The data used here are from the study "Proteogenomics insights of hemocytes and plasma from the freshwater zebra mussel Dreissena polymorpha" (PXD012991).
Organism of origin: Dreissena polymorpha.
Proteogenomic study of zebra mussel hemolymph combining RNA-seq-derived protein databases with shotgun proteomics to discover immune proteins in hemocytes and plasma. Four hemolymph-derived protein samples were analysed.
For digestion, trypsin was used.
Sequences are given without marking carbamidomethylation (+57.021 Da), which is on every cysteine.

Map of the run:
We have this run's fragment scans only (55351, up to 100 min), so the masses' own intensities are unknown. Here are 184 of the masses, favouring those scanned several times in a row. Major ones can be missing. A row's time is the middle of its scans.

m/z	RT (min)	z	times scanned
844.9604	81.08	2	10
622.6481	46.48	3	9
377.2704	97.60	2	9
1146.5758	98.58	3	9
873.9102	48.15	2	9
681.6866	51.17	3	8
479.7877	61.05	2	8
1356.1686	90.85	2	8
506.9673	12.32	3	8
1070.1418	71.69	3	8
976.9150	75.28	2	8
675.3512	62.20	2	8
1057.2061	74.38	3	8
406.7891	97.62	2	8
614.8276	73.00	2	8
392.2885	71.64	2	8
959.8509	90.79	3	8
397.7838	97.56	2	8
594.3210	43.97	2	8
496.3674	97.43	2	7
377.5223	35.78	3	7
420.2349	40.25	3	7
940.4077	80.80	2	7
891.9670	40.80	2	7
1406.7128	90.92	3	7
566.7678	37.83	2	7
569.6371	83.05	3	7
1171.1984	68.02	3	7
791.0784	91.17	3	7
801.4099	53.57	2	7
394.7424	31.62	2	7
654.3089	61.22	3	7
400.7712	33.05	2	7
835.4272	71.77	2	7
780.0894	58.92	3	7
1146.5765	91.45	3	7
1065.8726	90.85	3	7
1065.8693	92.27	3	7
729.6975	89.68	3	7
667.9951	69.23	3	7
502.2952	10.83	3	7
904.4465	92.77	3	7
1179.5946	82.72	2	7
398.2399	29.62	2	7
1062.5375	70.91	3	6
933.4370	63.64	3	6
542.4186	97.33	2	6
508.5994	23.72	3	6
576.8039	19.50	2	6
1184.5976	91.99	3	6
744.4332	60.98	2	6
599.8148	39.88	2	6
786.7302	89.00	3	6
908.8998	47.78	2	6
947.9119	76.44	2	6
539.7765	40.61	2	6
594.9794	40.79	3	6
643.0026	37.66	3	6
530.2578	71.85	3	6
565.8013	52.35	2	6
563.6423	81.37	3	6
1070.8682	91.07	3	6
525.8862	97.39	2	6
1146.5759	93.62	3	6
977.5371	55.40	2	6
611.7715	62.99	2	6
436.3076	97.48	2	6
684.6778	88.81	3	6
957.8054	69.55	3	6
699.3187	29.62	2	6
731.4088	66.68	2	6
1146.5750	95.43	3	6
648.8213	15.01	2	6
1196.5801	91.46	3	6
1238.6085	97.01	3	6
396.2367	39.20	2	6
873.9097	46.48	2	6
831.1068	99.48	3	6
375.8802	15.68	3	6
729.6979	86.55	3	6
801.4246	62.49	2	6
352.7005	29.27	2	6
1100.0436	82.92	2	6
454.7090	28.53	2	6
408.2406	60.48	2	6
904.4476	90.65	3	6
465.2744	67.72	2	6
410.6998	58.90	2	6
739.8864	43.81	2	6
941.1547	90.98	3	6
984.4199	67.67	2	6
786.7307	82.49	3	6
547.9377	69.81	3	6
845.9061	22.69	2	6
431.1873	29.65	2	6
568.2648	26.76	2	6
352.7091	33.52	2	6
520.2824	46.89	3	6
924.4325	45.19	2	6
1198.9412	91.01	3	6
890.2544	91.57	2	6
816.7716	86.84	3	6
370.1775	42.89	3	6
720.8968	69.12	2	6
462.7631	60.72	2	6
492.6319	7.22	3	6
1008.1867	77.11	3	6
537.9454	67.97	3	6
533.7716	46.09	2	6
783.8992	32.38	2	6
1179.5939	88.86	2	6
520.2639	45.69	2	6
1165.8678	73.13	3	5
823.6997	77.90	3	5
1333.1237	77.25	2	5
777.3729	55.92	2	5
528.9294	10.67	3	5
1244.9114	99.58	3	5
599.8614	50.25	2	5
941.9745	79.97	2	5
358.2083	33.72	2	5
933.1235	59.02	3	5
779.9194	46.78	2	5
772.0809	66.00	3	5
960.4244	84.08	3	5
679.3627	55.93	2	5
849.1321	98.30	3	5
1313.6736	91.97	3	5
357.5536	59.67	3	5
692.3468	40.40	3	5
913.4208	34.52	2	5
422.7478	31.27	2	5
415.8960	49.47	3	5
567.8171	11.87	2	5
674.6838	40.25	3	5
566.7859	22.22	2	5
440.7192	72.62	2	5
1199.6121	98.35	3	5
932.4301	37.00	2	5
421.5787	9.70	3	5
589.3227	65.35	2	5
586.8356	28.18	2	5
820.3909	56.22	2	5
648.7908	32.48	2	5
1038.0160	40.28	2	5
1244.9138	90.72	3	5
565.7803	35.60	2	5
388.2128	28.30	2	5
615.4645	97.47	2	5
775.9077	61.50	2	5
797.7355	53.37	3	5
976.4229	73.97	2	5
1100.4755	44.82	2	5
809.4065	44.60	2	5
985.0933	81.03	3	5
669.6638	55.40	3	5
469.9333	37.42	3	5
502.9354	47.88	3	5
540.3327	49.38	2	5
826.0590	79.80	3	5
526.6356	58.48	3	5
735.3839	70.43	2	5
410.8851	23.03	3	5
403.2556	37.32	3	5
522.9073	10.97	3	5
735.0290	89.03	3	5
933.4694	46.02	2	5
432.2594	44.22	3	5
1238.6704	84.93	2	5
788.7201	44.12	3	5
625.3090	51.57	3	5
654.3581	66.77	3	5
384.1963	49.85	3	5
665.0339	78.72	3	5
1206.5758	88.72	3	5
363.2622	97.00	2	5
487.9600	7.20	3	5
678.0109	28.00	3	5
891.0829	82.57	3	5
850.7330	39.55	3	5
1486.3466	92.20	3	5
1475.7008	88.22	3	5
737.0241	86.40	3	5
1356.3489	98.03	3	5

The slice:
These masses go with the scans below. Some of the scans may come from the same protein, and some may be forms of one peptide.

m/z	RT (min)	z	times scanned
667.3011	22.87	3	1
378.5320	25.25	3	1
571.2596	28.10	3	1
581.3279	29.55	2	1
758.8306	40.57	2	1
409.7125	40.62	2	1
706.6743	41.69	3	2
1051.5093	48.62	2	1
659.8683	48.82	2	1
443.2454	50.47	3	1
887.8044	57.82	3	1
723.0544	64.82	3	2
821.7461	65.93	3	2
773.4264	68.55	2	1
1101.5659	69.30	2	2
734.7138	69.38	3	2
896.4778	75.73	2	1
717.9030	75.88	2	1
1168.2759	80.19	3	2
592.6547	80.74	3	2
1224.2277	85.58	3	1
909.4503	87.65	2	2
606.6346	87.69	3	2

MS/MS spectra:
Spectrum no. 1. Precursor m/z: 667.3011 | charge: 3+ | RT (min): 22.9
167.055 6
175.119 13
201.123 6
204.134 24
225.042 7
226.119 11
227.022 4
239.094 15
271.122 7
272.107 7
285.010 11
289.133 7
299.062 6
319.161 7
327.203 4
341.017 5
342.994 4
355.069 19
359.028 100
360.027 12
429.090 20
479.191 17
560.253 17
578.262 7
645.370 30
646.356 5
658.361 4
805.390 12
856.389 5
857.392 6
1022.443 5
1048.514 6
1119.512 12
Fragment annotation: y2 +GK = 204.134; y3 +D = 319.161; y4 +C = 479.191; y5 +V = 578.262; y7 +NL = 805.390; y9 +DK = 1048.514; y15^2+ = 856.389; b2 +CK = 289.133; y5-H2O = 560.253; b2-H2O = 271.122; b2-NH3 = 272.107; internal-NLV = 327.203
Plausible peptides:
#1 CKTSSECVDKNLVCDGK, 90%
From: CUB domain-containing protein (DPMN_170923, A0A9D4E0A6)

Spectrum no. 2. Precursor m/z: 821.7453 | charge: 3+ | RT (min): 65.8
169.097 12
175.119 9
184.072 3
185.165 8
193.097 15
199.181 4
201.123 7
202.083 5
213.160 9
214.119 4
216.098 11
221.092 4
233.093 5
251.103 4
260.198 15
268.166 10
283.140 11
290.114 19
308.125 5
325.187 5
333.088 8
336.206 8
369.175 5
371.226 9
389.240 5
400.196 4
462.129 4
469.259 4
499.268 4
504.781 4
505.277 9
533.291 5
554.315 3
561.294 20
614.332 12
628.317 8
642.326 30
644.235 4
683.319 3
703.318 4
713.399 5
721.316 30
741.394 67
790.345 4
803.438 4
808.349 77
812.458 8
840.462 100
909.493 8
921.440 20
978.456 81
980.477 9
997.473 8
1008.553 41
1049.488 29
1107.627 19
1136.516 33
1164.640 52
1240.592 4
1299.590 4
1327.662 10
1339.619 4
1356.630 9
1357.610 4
Fragment annotation: y2 +LK = 260.198; y3 +E = 389.240; y5 +GD = 561.294; y6 +C = 721.316; y7 +S = 808.349; y8 +L = 921.440; y9 +G = 978.456; y10 +A = 1049.488; y11 +S = 1136.516; y12 +Y = 1299.590; y13 +G = 1356.630; b2 +VL = 213.160; b5 +EYH = 642.326; b6 +V = 741.394; b7 +V = 840.462; b8^2+ +P = 469.259; b9 +A = 1008.553; b9^2+ = 504.781; b10 +V = 1107.627; b10^2+ = 554.315; b11 +G = 1164.640; b19^2+ = 980.477; y3-H2O = 371.226; y6-H2O = 703.318; y7-H2O = 790.345; a2 = 185.165; a5 = 614.332; a6 = 713.399; internal-PA = 169.097; internal-GY-CO = 193.097; internal-LS = 201.123; internal-SAG = 216.098; internal-GY = 221.092; internal-YS-H2O = 233.093; internal-YS = 251.103; internal-VPA = 268.166; internal-GYS-H2O = 290.114; internal-GYS = 308.125; internal-PAVG = 325.187; internal-CGD = 333.088; internal-HVV = 336.206; internal-YHV = 400.196; internal-CGDE = 462.129; internal-YHVV = 499.268
Plausible peptides:
#1 VLEYHVVPAVGYSAGLSCGDELK, 99%
From: FAS1 domain-containing protein (DPMN_120420, A0A9D4GN94)

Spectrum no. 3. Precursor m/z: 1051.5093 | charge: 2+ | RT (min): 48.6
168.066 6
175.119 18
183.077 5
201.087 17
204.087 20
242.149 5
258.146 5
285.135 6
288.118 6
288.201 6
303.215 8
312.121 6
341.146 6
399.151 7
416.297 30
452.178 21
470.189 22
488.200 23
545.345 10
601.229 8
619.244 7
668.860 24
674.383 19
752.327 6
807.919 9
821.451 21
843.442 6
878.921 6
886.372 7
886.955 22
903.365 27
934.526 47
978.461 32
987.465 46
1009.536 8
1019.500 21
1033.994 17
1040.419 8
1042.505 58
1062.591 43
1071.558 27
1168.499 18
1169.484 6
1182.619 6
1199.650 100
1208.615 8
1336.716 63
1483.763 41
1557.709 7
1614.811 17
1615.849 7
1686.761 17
Fragment annotation: y2 +RK = 303.215; y3 +L = 416.297; y4 +E = 545.345; y5 +E = 674.383; y6 +F = 821.451; y7 +L = 934.526; y8 +Q = 1062.591; y9 +H = 1199.650; y10 +H = 1336.716; y10^2+ = 668.860; y11 +F = 1483.763; y12 +M = 1614.811; y12^2+ = 807.919; y13^2+ +A = 843.442; y14^2+ +S = 886.955; b2 +EA = 201.087; b5 +ESA = 488.200; b6 +M = 619.244; b8 +FH = 903.365; b9 +H = 1040.419; b10 +Q = 1168.499; b13 +LFE = 1557.709; b16^2+ +ELR = 978.461; y9-NH3 = 1182.619; b2-H2O = 183.077; b3-H2O = 312.121; b4-H2O = 399.151; b5-H2O = 470.189; b6-H2O = 601.229; precursor-H2O^2+ = 1042.505; internal-QL = 242.149; internal-FH = 285.135; internal-AES = 288.118
Plausible peptides:
#1 EAESAMFHHQLFEELRK, 99%
From: Pyruvate kinase (DPMN_181123, A0A9D4I507)

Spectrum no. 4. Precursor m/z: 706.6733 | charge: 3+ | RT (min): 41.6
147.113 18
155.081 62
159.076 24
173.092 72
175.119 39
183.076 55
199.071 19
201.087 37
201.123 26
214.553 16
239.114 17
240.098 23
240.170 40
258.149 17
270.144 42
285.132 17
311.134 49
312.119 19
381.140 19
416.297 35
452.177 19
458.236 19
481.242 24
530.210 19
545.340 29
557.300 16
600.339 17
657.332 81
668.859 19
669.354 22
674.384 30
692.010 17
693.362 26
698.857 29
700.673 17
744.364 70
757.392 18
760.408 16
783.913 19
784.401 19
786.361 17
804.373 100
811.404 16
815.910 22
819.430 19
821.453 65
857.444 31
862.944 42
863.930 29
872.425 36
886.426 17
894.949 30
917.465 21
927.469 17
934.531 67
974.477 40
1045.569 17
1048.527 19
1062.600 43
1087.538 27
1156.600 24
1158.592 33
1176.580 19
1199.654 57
Compared with scan 3, this peptide measures about 15.99 Da heavier. Recurring here: that scan's y3, y4, y5, y6, y7, y8, y9 and y10^2+. Moved by the same mass, divided by the ion's charge: that scan's y12^2+ to 815.910, y14^2+ to 894.949.
Fragment annotation: y1 +K = 147.113; y3 +LR = 416.297; y4 +E = 545.340; y5 +E = 674.384; y6 +F = 821.453; y7 +L = 934.531; y8 +Q = 1062.600; y9 +H = 1199.654; y9^2+ = 600.339; y10^2+ +H = 668.859; y12^2+ +M[Oxidation]F = 815.910; y14^2+ +SA = 894.949; b2 +EA = 201.087; y8-NH3 = 1045.569; y12-CH4SO^2+ = 783.913; y14-CH4SO^2+ = 862.944; y14-NH3^2+ = 886.426; b2-H2O = 183.076; b3-H2O = 312.119; a2 = 173.092; precursor-H2O^3+ = 700.673; y10^2+ M+1 = 669.354
Plausible peptides:
#1 EAESAM[Oxidation]FHHQLFEELRK, 99%
From: Pyruvate kinase (DPMN_181123, A0A9D4I507)

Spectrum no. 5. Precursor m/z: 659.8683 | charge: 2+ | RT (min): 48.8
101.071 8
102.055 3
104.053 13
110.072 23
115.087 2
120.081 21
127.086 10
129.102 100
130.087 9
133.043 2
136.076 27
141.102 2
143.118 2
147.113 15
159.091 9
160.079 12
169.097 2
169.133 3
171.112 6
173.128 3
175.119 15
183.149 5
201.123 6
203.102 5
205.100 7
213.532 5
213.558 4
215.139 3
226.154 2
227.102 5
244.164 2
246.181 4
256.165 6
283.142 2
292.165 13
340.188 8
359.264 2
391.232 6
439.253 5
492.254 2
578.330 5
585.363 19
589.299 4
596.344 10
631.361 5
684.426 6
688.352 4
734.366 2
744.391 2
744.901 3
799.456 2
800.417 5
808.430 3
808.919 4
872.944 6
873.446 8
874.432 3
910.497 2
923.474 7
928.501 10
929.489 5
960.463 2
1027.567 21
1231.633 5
Fragment annotation: y1 +K = 147.113; y2 +V = 246.181; y3 +L = 359.264; y5 +PE = 585.363; y6 +V = 684.426; y7 +D = 799.456; y8 +E = 928.501; y9 +V = 1027.567; y10^2+ +K = 578.330; b2 +YK = 292.165; b3 +V = 391.232; b6 +EDV = 734.366; b8 +PE = 960.463; y1-H2O = 129.102; y1-NH3 = 130.087; y8-H2O = 910.497; internal-PEL = 340.188; internal-VPEL = 439.253; imm E = 102.055; imm Y = 136.076
Plausible peptides:
#1 YKVEDVPELVK, 99%
From: Complex I-B12 (DPMN_186540, A0A9D4DMR2)

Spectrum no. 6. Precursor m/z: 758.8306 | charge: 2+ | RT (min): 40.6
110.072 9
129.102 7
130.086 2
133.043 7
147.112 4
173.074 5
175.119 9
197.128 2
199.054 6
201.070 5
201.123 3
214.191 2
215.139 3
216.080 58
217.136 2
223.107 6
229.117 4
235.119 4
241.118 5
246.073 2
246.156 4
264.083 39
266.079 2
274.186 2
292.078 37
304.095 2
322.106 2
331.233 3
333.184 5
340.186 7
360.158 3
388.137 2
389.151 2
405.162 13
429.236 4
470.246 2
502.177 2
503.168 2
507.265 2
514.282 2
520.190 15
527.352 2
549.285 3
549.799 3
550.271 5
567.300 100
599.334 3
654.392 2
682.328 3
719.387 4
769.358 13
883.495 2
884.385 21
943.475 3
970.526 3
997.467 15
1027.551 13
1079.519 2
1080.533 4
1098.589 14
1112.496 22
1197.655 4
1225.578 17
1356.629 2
Fragment annotation: y1 +R = 175.119; y2 +A = 246.156; y4 +HS = 470.246; y5 +P = 567.300; y6 +D = 682.328; y7 +S = 769.358; y8 +D = 884.385; y9 +I = 997.467; y10 +D = 1112.496; y11 +L = 1225.578; y12 +M = 1356.629; b2 +CM = 292.078; b3 +L = 405.162; b4 +D = 520.190; y5-H2O = 549.285; y5-NH3 = 550.271; b4-H2O = 502.177; a1 = 133.043; a2 = 264.083; internal-LD-CO = 201.123; internal-LD = 229.117; internal-PH = 235.119; internal-MLD = 360.158; imm H = 110.072
Plausible peptides:
#1 CMLDIDSDPHSAR, 99%
From: Pyruvate kinase (DPMN_181123, A0A9D4I507)

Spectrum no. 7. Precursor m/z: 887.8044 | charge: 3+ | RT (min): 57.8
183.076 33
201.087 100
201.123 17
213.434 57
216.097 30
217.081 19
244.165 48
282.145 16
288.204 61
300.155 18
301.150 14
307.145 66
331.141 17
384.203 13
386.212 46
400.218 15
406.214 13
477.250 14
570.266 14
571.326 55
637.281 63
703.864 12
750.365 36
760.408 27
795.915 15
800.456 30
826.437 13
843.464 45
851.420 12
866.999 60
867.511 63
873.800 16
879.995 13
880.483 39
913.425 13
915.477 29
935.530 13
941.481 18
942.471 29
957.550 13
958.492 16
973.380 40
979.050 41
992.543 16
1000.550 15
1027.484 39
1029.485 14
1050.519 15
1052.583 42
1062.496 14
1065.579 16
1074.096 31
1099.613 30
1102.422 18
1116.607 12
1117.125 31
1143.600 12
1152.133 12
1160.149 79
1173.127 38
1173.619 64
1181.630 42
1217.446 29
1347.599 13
Fragment annotation: y2 +IR = 288.204; y5 +GPE = 571.326; y7 +TK[Carbamyl] = 843.464; y8 +D = 958.492; y18^2+ = 1000.550; y19^2+ +F = 1074.096; y21^2+ +SQ = 1181.630; b2 +EA = 201.087; b3 +V = 300.155; b13^2+ = 703.864; b14^2+ +I = 760.408; b15^2+ +A = 795.915; y3-NH3 = 400.218; y7-NH3 = 826.437; y8-NH3 = 941.481; y16-NH3^2+ = 879.995; y21-NH3^2+ = 1173.127; b2-H2O = 183.076; b3-H2O = 282.145; b20-H2O^2+ = 1065.579; y21-NH3^2+ M+1 = 1173.619
Plausible peptides:
#1 EAVSQFSHPRPVAIALDTK[Carbamyl]GPEIR, 30%
From: Pyruvate kinase (DPMN_181123, A0A9D4I507), if the peptide is right

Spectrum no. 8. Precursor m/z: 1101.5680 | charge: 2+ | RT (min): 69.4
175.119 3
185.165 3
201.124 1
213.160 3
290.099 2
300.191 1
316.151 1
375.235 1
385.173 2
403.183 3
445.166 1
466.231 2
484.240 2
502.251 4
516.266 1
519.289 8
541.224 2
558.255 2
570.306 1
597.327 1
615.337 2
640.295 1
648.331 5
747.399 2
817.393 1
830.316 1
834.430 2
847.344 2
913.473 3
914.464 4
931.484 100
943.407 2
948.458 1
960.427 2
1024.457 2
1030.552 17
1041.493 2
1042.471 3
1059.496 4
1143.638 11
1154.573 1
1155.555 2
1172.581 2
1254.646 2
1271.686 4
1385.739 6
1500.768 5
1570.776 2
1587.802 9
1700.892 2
Fragment annotation: y1 +R = 175.119; y3 +SI = 375.235; y5 +GS = 519.289; y6 +E = 648.331; y7 +V = 747.399; y8 +S = 834.430; y9 +P = 931.484; y10 +V = 1030.552; y11 +L = 1143.638; y12 +Q = 1271.686; y13 +N = 1385.739; y14 +D = 1500.768; y15 +S = 1587.802; y16 +L = 1700.892; b2 +VL = 213.160; b3 +S = 300.191; b5 +SD = 502.251; b6 +L = 615.337; b8 +SD = 817.393; b10 +NQ = 1059.496; b11 +L = 1172.581; y9-H2O = 913.473; y9-NH3 = 914.464; y15-NH3 = 1570.776; b5-H2O = 484.240; b6-H2O = 597.327; b10-H2O = 1041.493; b10-NH3 = 1042.471; b11-H2O = 1154.573; b11-NH3 = 1155.555; a2 = 185.165; internal-LS = 201.124; internal-SSD = 290.099; internal-SDL = 316.151; internal-LSSD = 403.183; internal-SDNQ = 445.166
Plausible peptides:
#1 VLSSDLSDNQLVPSVEGSSIR, 99%
From: FAS1 domain-containing protein (DPMN_120420, A0A9D4GN94)

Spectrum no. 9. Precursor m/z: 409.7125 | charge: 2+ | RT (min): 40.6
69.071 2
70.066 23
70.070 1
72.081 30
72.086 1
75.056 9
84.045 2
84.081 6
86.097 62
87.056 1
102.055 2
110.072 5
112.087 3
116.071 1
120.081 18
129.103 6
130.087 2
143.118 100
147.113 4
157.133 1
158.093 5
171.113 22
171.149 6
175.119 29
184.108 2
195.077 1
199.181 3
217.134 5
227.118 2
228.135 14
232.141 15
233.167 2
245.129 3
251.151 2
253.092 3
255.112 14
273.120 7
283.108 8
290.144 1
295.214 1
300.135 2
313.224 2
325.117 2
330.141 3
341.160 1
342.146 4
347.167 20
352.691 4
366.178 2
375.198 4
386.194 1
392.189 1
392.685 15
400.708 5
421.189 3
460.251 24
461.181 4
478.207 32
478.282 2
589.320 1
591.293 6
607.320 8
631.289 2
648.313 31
Fragment annotation: y1 +R = 175.119; y2 +D = 290.144; y3 +M = 421.189; y4 +G = 478.207; y5 +I = 591.293; y6 +G = 648.313; b2 +GI = 171.113; b3 +G = 228.135; y1-NH3 = 158.093; y2-NH3 = 273.120; y4-NH3 = 461.181; y6-NH3 = 631.289; a2 = 143.118; precursor-H2O^2+ = 400.708; imm L/I = 86.097; imm R-NH3 = 112.087
Plausible peptides:
#1 GIGIGMDR, 99%
From: Pyruvate kinase (DPMN_181123, A0A9D4I507)

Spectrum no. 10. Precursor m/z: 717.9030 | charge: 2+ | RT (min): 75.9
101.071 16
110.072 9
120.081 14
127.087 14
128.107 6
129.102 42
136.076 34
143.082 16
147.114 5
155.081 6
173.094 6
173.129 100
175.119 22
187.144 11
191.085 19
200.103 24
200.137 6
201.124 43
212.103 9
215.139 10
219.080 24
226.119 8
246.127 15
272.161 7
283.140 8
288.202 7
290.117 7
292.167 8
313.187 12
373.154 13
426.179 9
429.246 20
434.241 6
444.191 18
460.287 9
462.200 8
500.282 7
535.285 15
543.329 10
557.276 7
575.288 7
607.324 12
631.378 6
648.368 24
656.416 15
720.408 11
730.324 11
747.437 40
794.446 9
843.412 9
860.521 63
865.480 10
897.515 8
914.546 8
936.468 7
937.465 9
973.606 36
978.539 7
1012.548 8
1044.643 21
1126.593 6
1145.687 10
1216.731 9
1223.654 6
Fragment annotation: y1 +R = 175.119; y4 +TTG = 434.241; y5 +T = 535.285; y6 +I = 648.368; y7 +V = 747.437; y8 +I = 860.521; y9 +I = 973.606; y10 +A = 1044.643; y11 +T = 1145.687; y12 +A = 1216.731; b2 +SM = 219.080; b3 +A = 290.117; b5 +TA = 462.200; b6 +I = 575.288; b4-H2O = 373.154; b5-H2O = 444.191; b6-H2O = 557.276; a2 = 191.085
Plausible peptides:
#1 SMATAIIVITTTGR, 99%
From: Pyruvate kinase (DPMN_181123, A0A9D4I507)

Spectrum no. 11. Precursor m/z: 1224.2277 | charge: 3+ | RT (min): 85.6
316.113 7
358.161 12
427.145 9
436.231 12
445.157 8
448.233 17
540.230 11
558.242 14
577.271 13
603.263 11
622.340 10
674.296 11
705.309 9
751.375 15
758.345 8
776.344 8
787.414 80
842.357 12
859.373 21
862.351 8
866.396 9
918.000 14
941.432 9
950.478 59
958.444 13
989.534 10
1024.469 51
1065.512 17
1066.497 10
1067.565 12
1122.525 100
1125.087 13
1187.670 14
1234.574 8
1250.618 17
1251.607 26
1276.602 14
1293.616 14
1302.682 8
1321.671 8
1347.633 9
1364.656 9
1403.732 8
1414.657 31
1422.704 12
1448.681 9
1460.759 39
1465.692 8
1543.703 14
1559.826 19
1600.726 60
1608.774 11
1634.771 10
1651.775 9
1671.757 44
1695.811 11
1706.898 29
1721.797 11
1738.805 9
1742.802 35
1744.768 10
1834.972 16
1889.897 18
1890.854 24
Fragment annotation: y3 +CLR = 448.233; y4 +E = 577.271; y6 +PL = 787.414; y7 +Y = 950.478; y8 +D = 1065.512; y9 +G = 1122.525; y10 +K[Carbamyl] = 1293.616; y11 +A = 1364.656; y12 +T = 1465.692; y14 +GE = 1651.775; y15 +S = 1738.805; b6 = 603.263; b7 +A = 674.296; b9 +NA = 859.373; b10 +V = 958.444; y10-NH3 = 1276.602; y11-NH3 = 1347.633; y12-NH3 = 1448.681; y14-NH3 = 1634.771; y15-NH3 = 1721.797; b9-NH3 = 842.357; b10-NH3 = 941.432
Plausible peptides:
#1 AETSDVANAVLDGADCVMLSGETAK[Carbamyl]GDYPLECLR, 40%
From: Pyruvate kinase (DPMN_181123, A0A9D4I507), if the peptide is right

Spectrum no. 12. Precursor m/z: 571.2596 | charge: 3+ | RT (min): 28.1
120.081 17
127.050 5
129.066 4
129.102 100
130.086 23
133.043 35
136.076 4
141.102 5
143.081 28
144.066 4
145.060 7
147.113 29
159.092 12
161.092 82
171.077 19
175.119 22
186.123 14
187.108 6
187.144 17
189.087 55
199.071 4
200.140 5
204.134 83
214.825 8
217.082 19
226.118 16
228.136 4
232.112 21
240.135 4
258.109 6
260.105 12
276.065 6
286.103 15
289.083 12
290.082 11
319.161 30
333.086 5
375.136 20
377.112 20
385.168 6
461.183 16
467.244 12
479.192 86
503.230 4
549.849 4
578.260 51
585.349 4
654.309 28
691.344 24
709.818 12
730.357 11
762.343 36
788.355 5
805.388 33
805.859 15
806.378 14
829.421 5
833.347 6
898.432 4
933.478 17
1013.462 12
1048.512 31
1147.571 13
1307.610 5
Relative to scan 1, the neutral mass is about 288.12 Da lighter. The peaks in common include scan 1's y2, y3, y4, y5, y7 and y9.
Fragment annotation: y1 +K = 147.113; y2 +G = 204.134; y3 +D = 319.161; y4 +C = 479.192; y5 +V = 578.260; y6 +L = 691.344; y7 +N = 805.388; y8 +K = 933.478; y8^2+ = 467.244; y9 +D = 1048.512; y10 +V = 1147.571; y11 +C = 1307.610; y11^2+ = 654.309; y13^2+ +SE = 762.343; y14^2+ +S = 805.859; b2 +TS = 189.087; y1-H2O = 129.102; y1-NH3 = 130.086; y2-H2O = 186.123; y2-NH3 = 187.108; y4-H2O = 461.183; y7-NH3 = 788.355; y12-H2O^2+ = 709.818; b2-H2O = 171.077; b3-H2O = 258.109; a2 = 161.092; internal-SE-H2O = 199.071; internal-NL-CO = 200.140; internal-SE = 217.082; internal-NL = 228.136; internal-CV-CO = 232.112; internal-CV = 260.105; internal-CD = 276.065; internal-EC = 290.082; internal-CDG = 333.086; internal-CVD = 375.136; internal-SEC = 377.112; internal-CVDK = 503.230; imm C(cam) = 133.043
Plausible peptides:
#1 TSSECVDKNLVCDGK, 99%
From: CUB domain-containing protein (DPMN_170923, A0A9D4E0A6)

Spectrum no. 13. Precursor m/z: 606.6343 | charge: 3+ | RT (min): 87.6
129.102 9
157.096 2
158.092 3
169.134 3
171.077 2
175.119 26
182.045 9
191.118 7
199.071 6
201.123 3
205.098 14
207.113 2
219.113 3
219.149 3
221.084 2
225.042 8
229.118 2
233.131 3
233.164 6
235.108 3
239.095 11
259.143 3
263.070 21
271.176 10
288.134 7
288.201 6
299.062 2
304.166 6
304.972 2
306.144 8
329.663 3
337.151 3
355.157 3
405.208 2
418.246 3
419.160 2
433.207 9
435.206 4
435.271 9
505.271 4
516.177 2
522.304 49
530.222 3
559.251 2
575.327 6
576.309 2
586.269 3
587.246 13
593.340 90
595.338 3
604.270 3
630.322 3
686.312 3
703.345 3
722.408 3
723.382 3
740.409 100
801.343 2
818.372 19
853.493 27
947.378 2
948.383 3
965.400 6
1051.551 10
Fragment annotation: y1 +R = 175.119; y2 +I = 288.201; y3 +F = 435.271; y4 +S = 522.304; y5 +A = 593.340; y6 +F = 740.409; y7 +I = 853.493; b2 +FG = 205.098; b3 +V = 304.166; b4 +E = 433.207; b6 +NG = 604.270; b7 +V = 703.345; b8 +D = 818.372; b9 +M[Oxidation] = 965.400; y1-NH3 = 158.092; y2-NH3 = 271.176; y3-NH3 = 418.246; y4-NH3 = 505.271; y5-H2O = 575.327; y5-NH3 = 576.309; y6-NH3 = 723.382; y9-CH4SO = 1051.551; b5-NH3 = 530.222; b6-NH3 = 587.246; b7-NH3 = 686.312; b8-NH3 = 801.343; b9-NH3 = 948.383; internal-GV-CO = 129.102; internal-GV = 157.096; internal-FA-CO = 191.118; internal-VE-CO = 201.123; internal-SF-CO = 207.113; internal-FA = 219.113; internal-VE = 229.118; internal-SF = 235.108; internal-DM[Oxidation] = 263.070; internal-FAS-H2O = 288.134; internal-FAS = 306.144; internal-GVDM[Oxidation] = 419.160
Plausible peptides:
#1 FGVENGVDM[Oxidation]IFASFIR, 99%
From: Pyruvate kinase (DPMN_181123, A0A9D4I507)

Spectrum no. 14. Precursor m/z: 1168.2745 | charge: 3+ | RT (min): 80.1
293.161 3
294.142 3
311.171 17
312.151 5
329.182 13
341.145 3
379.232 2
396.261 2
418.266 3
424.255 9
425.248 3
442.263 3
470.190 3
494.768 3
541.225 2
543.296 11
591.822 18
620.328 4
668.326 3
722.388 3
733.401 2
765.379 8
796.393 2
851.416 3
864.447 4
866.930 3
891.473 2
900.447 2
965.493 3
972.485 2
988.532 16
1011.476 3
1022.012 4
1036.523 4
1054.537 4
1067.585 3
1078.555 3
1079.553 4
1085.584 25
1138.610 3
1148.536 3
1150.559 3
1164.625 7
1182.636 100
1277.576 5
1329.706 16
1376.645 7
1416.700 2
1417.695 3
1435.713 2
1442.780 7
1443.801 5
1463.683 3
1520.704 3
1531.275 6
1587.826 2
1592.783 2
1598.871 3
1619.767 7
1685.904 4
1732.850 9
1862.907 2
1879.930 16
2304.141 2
Fragment annotation: y4 = 418.266; y6 +SD = 620.328; y7 +I = 733.401; y9 +GT = 891.473; y10 +P = 988.532; y10^2+ = 494.768; y11 +P = 1085.584; y11^2+ = 543.296; y12 +P = 1182.636; y12^2+ = 591.822; y13 +F = 1329.706; y14 +L = 1442.780; y16 +GV = 1598.871; y17 +S = 1685.904; y30^2+ = 1531.275; y31^2+ +L = 1587.826; b3 +QVT = 329.182; b4 +L = 442.263; y12-H2O = 1164.625; b3-H2O = 311.171; b3-NH3 = 312.151; b4-H2O = 424.255; b7-NH3 = 765.379; b14-NH3 = 1435.713; b16-NH3^2+ = 851.416; b17-H2O^2+ = 900.447; b19-H2O^2+ = 972.485; b20-H2O^2+ = 1022.012; b21-H2O^2+ = 1078.555; b22-NH3 = 2304.141; internal-PDQ = 341.145; internal-PDQE = 470.190; internal-PDQEA = 541.225
Plausible peptides:
#1 QVTLPDQEASNGVIHEVSGVLFPPPGTISDVTAK, 90%
From: FAS1 domain-containing protein (DPMN_120420, A0A9D4GN94)

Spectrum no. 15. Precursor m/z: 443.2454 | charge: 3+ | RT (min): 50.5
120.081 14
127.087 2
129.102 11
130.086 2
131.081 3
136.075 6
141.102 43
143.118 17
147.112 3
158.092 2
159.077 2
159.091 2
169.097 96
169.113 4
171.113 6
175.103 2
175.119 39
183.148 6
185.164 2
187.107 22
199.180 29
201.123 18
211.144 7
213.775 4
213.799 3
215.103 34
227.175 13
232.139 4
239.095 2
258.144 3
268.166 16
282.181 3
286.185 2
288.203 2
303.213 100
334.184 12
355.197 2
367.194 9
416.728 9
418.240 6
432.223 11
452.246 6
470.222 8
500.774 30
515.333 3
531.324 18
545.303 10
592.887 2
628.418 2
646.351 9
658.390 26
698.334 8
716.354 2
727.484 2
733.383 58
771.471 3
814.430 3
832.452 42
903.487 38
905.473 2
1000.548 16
Fragment annotation: y1 +R = 175.119; y2 +K = 303.213; y3 +D = 418.240; y4 +I = 531.324; y5 +D = 646.351; y6 +S = 733.383; y6^2+ = 367.194; y7 +V = 832.452; y7^2+ = 416.728; y8 +A = 903.487; y8^2+ = 452.246; y9 +P = 1000.548; y9^2+ = 500.774; y9^3+ = 334.184; b2 +VD = 215.103; y1-NH3 = 158.092; y2-NH3 = 286.185; y6-NH3 = 716.354; a2 = 187.107; internal-PA-CO = 141.102; internal-AV-CO = 143.118; internal-PA = 169.097; internal-AV = 171.113; internal-LP-CO = 183.148; internal-LP = 211.144; internal-AVS = 258.144; internal-PAV = 268.166; internal-LPA = 282.181; internal-PAVS = 355.197; internal-PAVSD = 470.222
Plausible peptides:
#1 VDLPAVSDIDKR, 99%
From: Pyruvate kinase (DPMN_181123, A0A9D4I507)

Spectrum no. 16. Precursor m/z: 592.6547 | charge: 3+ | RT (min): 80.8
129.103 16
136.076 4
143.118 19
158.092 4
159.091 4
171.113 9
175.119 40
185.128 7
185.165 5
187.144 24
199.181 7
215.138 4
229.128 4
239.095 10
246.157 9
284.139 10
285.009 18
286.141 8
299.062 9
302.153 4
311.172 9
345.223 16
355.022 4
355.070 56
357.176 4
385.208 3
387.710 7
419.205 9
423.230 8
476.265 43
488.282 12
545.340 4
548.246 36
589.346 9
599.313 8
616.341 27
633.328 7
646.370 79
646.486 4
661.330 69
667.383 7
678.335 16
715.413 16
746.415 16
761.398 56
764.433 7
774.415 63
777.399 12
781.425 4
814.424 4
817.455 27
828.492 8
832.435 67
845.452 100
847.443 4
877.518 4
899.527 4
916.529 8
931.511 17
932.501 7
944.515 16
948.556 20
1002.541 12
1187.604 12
Fragment annotation: y1 +R = 175.119; y2 +A = 246.157; y3 +V = 345.223; y4 +M = 476.265; y5 +I = 589.346; y6 +G = 646.370; y7 +D = 761.398; y8 +A = 832.435; y9 +V = 931.511; y10 +A = 1002.541; b3 +RFD = 419.205; b4 +E = 548.246; b5 +I = 661.330; b6 +L = 774.415; b6^2+ = 387.710; b7 +A = 845.452; b7^2+ = 423.230; b8 +V = 944.515; b11 +ADG = 1187.604; y1-NH3 = 158.092; y2-NH3 = 229.128; y8-H2O = 814.424; a6 = 746.415; a7 = 817.455; a8 = 916.529; internal-AV-CO = 143.118; internal-AV = 171.113; internal-LA = 185.128; internal-VAD = 286.141; internal-GIM = 302.153; internal-AVAD = 357.176
Plausible peptides:
#1 RFDEILAVADGIMVAR, 99%
From: Pyruvate kinase (DPMN_181123, A0A9D4I507)

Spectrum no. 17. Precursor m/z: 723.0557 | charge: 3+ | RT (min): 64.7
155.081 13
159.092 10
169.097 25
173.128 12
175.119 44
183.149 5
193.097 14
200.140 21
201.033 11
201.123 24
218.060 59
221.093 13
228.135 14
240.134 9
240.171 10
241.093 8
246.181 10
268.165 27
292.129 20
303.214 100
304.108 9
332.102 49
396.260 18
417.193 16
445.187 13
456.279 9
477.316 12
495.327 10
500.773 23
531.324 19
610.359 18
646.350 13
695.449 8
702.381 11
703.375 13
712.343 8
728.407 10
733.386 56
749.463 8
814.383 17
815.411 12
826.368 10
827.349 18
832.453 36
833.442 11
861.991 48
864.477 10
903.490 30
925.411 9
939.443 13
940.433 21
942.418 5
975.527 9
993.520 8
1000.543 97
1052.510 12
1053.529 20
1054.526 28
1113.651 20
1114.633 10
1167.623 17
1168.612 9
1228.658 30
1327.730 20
Compared with scan 15, this peptide measures about 839.43 Da heavier. The peaks in common include scan 15's y2, y4, y5, y6, y7, y8, y9 and y9^2+. Shifted by that mass: scan 15's b2 to 1054.526 (b10 here).
Fragment annotation: y1 +R = 175.119; y2 +K = 303.214; y4 +ID = 531.324; y5 +D = 646.350; y6 +S = 733.386; y7 +V = 832.453; y8 +A = 903.490; y9 +P = 1000.543; y9^2+ = 500.773; y11 +DL = 1228.658; y12 +V = 1327.730; y13^2+ +K = 728.407; y16^2+ +PGI = 861.991; b2 +GC = 218.060; b3 +N = 332.102; b4 +L = 445.187; b7 +PGI = 712.343; b10 +KVD = 1054.526; b11 +L = 1167.623; a3 = 304.108; a4 = 417.193; internal-PG = 155.081; internal-PA = 169.097; internal-NL-CO = 200.140; internal-NL = 228.135; internal-LPG = 268.165; internal-PGIK = 396.260; internal-IKVD = 456.279; internal-PGIKV = 495.327; internal-PGIKVD = 610.359
Plausible peptides:
#1 GCNLPGIKVDLPAVSDIDKR, 99%
From: Pyruvate kinase (DPMN_181123, A0A9D4I507)

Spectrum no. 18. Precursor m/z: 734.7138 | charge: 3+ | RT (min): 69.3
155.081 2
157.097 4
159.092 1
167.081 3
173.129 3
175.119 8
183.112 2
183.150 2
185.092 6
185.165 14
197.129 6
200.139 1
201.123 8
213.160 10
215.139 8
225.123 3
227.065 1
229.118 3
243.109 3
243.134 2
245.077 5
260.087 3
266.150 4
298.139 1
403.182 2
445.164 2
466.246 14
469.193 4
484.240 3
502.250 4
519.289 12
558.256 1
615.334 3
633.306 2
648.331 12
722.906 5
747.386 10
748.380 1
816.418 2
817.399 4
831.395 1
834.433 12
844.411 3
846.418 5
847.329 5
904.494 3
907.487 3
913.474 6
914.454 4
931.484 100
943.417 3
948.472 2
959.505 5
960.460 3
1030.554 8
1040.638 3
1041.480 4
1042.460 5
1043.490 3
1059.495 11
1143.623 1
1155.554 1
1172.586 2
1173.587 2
The same neutral mass as scan 8, at another charge and at about the same time. Recurring here: that scan's b10, b11, y1, y5, y6, y8, y9 and y10.
Fragment annotation: y1 +R = 175.119; y5 = 519.289; y6 +E = 648.331; y8 +SV = 834.433; y9 +P = 931.484; y9^2+ = 466.246; y10 +V = 1030.554; b2 +VL = 213.160; b5 +SSD = 502.250; b6 +L = 615.334; b8 +SD = 817.399; b10 +NQ = 1059.495; b11 +L = 1172.586; y8-H2O = 816.418; y9-H2O = 913.474; y9-NH3 = 914.454; b5-H2O = 484.240; b10-H2O = 1041.480; b10-NH3 = 1042.460; b11-NH3 = 1155.554; a2 = 185.165; internal-PS-CO = 157.097; internal-PS-H2O = 167.081; internal-LS-CO = 173.129; internal-LS-H2O = 183.112; internal-PS = 185.092; internal-VP = 197.129; internal-LS = 201.123; internal-DL = 229.118; internal-NQ = 243.109; internal-LSSD = 403.182; internal-SDNQ = 445.164; b11 M+1 = 1173.587
Plausible peptides:
#1 VLSSDLSDNQLVPSVEGSSIR, 99%
From: FAS1 domain-containing protein (DPMN_120420, A0A9D4GN94)

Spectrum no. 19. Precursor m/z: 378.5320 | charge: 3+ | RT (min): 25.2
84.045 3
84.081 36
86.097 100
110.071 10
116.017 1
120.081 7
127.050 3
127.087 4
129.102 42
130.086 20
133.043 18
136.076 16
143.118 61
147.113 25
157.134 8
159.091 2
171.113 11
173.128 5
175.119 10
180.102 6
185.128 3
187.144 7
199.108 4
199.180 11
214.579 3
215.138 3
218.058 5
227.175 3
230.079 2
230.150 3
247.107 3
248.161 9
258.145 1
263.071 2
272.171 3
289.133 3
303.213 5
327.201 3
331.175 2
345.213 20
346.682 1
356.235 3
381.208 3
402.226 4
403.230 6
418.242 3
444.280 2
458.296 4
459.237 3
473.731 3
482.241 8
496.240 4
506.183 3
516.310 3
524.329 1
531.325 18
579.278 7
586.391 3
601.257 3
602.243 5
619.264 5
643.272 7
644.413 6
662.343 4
Fragment annotation: y1 +K = 147.113; y2 +T = 248.161; y3 +P = 345.213; y4 +L = 458.296; y5 +K = 586.391; y7^2+ +GC = 402.226; y8^2+ +C = 482.241; b2 +GL = 171.113; y1-H2O = 129.102; y1-NH3 = 130.086; y2-H2O = 230.150; y3-H2O = 327.201; y8-NH3^2+ = 473.731; a2 = 143.118; internal-PT = 199.108; internal-CG = 218.058; internal-CK = 289.133; internal-GCKL = 459.237; internal-CGCK = 506.183; imm K-NH3 = 84.081; imm L/I = 86.097; imm C(cam) = 133.043
Plausible peptides:
#1 GLCGCKLPTK, 99%
From: CUB domain-containing protein (DPMN_170923, A0A9D4E0A6)

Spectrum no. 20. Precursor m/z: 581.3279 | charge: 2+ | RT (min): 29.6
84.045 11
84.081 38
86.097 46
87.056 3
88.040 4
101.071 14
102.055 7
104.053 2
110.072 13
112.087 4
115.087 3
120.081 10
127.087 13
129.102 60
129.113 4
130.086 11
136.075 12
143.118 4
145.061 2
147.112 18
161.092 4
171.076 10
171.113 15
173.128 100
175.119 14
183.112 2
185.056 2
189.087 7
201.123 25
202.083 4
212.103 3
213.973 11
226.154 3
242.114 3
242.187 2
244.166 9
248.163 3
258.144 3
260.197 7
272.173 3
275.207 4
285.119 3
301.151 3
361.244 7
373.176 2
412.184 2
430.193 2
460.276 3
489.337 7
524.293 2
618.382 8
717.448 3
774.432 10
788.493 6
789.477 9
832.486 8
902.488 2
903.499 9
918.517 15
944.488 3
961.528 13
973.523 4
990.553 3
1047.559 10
Fragment annotation: no assignments
Plausible peptides: no reliable match

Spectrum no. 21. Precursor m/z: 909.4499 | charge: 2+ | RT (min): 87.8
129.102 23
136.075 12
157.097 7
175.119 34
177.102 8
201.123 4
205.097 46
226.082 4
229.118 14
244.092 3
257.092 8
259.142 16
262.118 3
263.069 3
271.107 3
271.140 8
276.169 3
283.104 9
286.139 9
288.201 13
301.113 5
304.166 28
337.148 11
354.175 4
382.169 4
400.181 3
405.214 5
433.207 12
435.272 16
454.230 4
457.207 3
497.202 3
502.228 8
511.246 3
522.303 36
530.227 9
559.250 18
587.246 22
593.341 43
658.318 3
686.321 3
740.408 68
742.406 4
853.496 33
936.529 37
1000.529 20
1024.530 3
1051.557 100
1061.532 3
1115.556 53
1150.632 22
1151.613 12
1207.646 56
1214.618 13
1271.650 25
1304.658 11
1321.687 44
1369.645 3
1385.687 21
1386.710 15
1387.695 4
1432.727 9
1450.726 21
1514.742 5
The same neutral mass as scan 13, at another charge and at about the same time. Recurring here: that scan's b4, y1, y2, y3, y4, y5, y6 and y7.
Fragment annotation: y1 +R = 175.119; y2 +I = 288.201; y3 +F = 435.272; y4 +S = 522.303; y5 +A = 593.341; y6 +F = 740.408; y7 +I = 853.496; y8 +M[Oxidation] = 1000.529; y9 +D = 1115.556; y10 +V = 1214.618; y11 +G = 1271.650; y12 +N = 1385.687; y13 +E = 1514.742; b2 +FG = 205.097; b3 +V = 304.166; b4 +E = 433.207; y8-CH4SO = 936.529; y9-CH4SO = 1051.557; y10-CH4SO = 1150.632; y11-CH4SO = 1207.646; y12-CH4SO = 1321.687; y13-CH4SO = 1450.726; b5-NH3 = 530.227; b6-NH3 = 587.246; b7-NH3 = 686.321; a2 = 177.102; a3 = 276.169; a4 = 405.214; internal-GV-CO = 129.102; internal-GV = 157.097; internal-VE-CO = 201.123; internal-EN-H2O = 226.082; internal-VE = 229.118; internal-EN = 244.092; internal-DM[Oxidation] = 263.069; internal-NGV = 271.140; internal-ENG-H2O = 283.104; internal-GVE = 286.139; internal-ENG = 301.113; internal-GVEN = 400.181
Plausible peptides:
#1 FGVENGVDM[Oxidation]IFASFIR, 99%
From: Pyruvate kinase (DPMN_181123, A0A9D4I507)

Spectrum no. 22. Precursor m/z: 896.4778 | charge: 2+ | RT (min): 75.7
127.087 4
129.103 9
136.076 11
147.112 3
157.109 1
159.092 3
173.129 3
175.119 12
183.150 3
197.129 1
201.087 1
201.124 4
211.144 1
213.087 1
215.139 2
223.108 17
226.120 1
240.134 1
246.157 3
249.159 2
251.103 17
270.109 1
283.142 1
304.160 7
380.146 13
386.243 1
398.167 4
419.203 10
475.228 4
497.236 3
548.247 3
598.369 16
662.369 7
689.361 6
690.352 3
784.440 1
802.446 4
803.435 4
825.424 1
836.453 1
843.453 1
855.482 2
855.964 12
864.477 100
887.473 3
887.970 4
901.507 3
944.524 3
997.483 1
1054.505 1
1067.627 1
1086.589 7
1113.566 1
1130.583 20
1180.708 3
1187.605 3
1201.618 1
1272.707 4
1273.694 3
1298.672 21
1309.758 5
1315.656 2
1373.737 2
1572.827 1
Relative to scan 16, this peptide measures about 16.00 Da heavier. Recurring here: scan 16's b3, b4, b8, b11, y1 and y2. Moved by the same mass: scan 16's y6 to 662.369.
Fragment annotation: y1 +R = 175.119; y2 +A = 246.157; y6 = 662.369; y13 = 1373.737; b3 +RFD = 419.203; b4 +E = 548.247; b8 = 944.524; b10 +AD = 1130.583; b11 +G = 1187.605; y1-H2O = 157.109; y4-NH3 = 475.228; y6-CH4SO = 598.369; y11-CH4SO = 1067.627; y12-CH4SO = 1180.708; b10-NH3 = 1113.566; precursor-CH4SO^2+ = 864.477; precursor-H2O^2+ = 887.473; precursor-NH3^2+ = 887.970
Plausible peptides:
#1 RFDEILAVADGIM[Oxidation]VAR, 90%
From: Pyruvate kinase (DPMN_181123, A0A9D4I507)

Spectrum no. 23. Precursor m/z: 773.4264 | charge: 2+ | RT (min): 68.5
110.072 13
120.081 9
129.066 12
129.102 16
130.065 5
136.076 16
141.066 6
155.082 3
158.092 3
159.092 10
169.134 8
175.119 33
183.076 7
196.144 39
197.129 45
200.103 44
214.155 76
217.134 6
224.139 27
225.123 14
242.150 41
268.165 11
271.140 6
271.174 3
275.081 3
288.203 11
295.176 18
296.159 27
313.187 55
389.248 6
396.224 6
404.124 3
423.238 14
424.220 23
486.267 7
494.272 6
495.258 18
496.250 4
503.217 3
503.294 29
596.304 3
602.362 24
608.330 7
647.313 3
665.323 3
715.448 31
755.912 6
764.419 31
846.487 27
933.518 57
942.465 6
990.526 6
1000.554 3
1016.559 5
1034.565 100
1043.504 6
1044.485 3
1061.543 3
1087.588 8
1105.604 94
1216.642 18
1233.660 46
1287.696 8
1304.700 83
Fragment annotation: no assignments
Plausible peptides: none found

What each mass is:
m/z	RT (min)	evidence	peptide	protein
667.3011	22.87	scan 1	CKTSSECVDKNLVCDGK	CUB domain-containing protein (A0A9D4E0A6)
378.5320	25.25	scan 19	GLCGCKLPTK	CUB domain-containing protein (A0A9D4E0A6)
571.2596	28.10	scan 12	TSSECVDKNLVCDGK	CUB domain-containing protein (A0A9D4E0A6)
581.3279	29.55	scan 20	unassigned	-
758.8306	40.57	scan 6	CMLDIDSDPHSAR	Pyruvate kinase (A0A9D4I507)
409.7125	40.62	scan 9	GIGIGMDR	Pyruvate kinase (A0A9D4I507)
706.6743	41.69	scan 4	EAESAM[Oxidation]FHHQLFEELRK	Pyruvate kinase (A0A9D4I507)
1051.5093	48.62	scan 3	EAESAMFHHQLFEELRK	Pyruvate kinase (A0A9D4I507)
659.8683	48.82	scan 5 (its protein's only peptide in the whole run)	YKVEDVPELVK	Complex I-B12 (A0A9D4DMR2) (rests on one peptide)
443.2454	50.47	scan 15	VDLPAVSDIDKR	Pyruvate kinase (A0A9D4I507)
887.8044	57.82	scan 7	EAVSQFSHPRPVAIALDTK[Carbamyl]GPEIR (only a guess)	Pyruvate kinase (A0A9D4I507), if the peptide is right
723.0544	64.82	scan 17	GCNLPGIKVDLPAVSDIDKR	Pyruvate kinase (A0A9D4I507)
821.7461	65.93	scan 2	VLEYHVVPAVGYSAGLSCGDELK	FAS1 domain-containing protein (A0A9D4GN94)
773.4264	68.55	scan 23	unassigned	-
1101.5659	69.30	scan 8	VLSSDLSDNQLVPSVEGSSIR	FAS1 domain-containing protein (A0A9D4GN94)
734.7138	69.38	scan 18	VLSSDLSDNQLVPSVEGSSIR	FAS1 domain-containing protein (A0A9D4GN94)
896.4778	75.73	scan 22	RFDEILAVADGIM[Oxidation]VAR	Pyruvate kinase (A0A9D4I507)
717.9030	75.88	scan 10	SMATAIIVITTTGR	Pyruvate kinase (A0A9D4I507)
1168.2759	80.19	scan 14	QVTLPDQEASNGVIHEVSGVLFPPPGTISDVTAK	FAS1 domain-containing protein (A0A9D4GN94)
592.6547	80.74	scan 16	RFDEILAVADGIMVAR	Pyruvate kinase (A0A9D4I507)
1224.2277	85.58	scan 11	AETSDVANAVLDGADCVMLSGETAK[Carbamyl]GDYPLECLR (only a guess)	Pyruvate kinase (A0A9D4I507), if the peptide is right
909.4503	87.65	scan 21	FGVENGVDM[Oxidation]IFASFIR	Pyruvate kinase (A0A9D4I507)
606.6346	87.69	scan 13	FGVENGVDM[Oxidation]IFASFIR	Pyruvate kinase (A0A9D4I507)

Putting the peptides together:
- Scans 1, 12 and 19: 3 peptides of CUB domain-containing protein (DPMN_170923, A0A9D4E0A6). These scans cover residues 112-121 and 170-186 of its 283 residues.
- Scans 2, 8, 14 and 18: 3 peptides of FAS1 domain-containing protein (DPMN_120420, A0A9D4GN94). These scans cover residues 119-139, 155-188 and 245-267 of its 345 residues.
- Scans 3, 4, 6, 9, 10, 13, 15, 16, 17, 21 and 22: 8 peptides of Pyruvate kinase (DPMN_181123, A0A9D4I507). These scans cover residues 87-99, 260-279, 283-298, 331-346, 436-452, 475-488 and 545-552 of its 630 residues. Scans 7 and 11 may belong here too.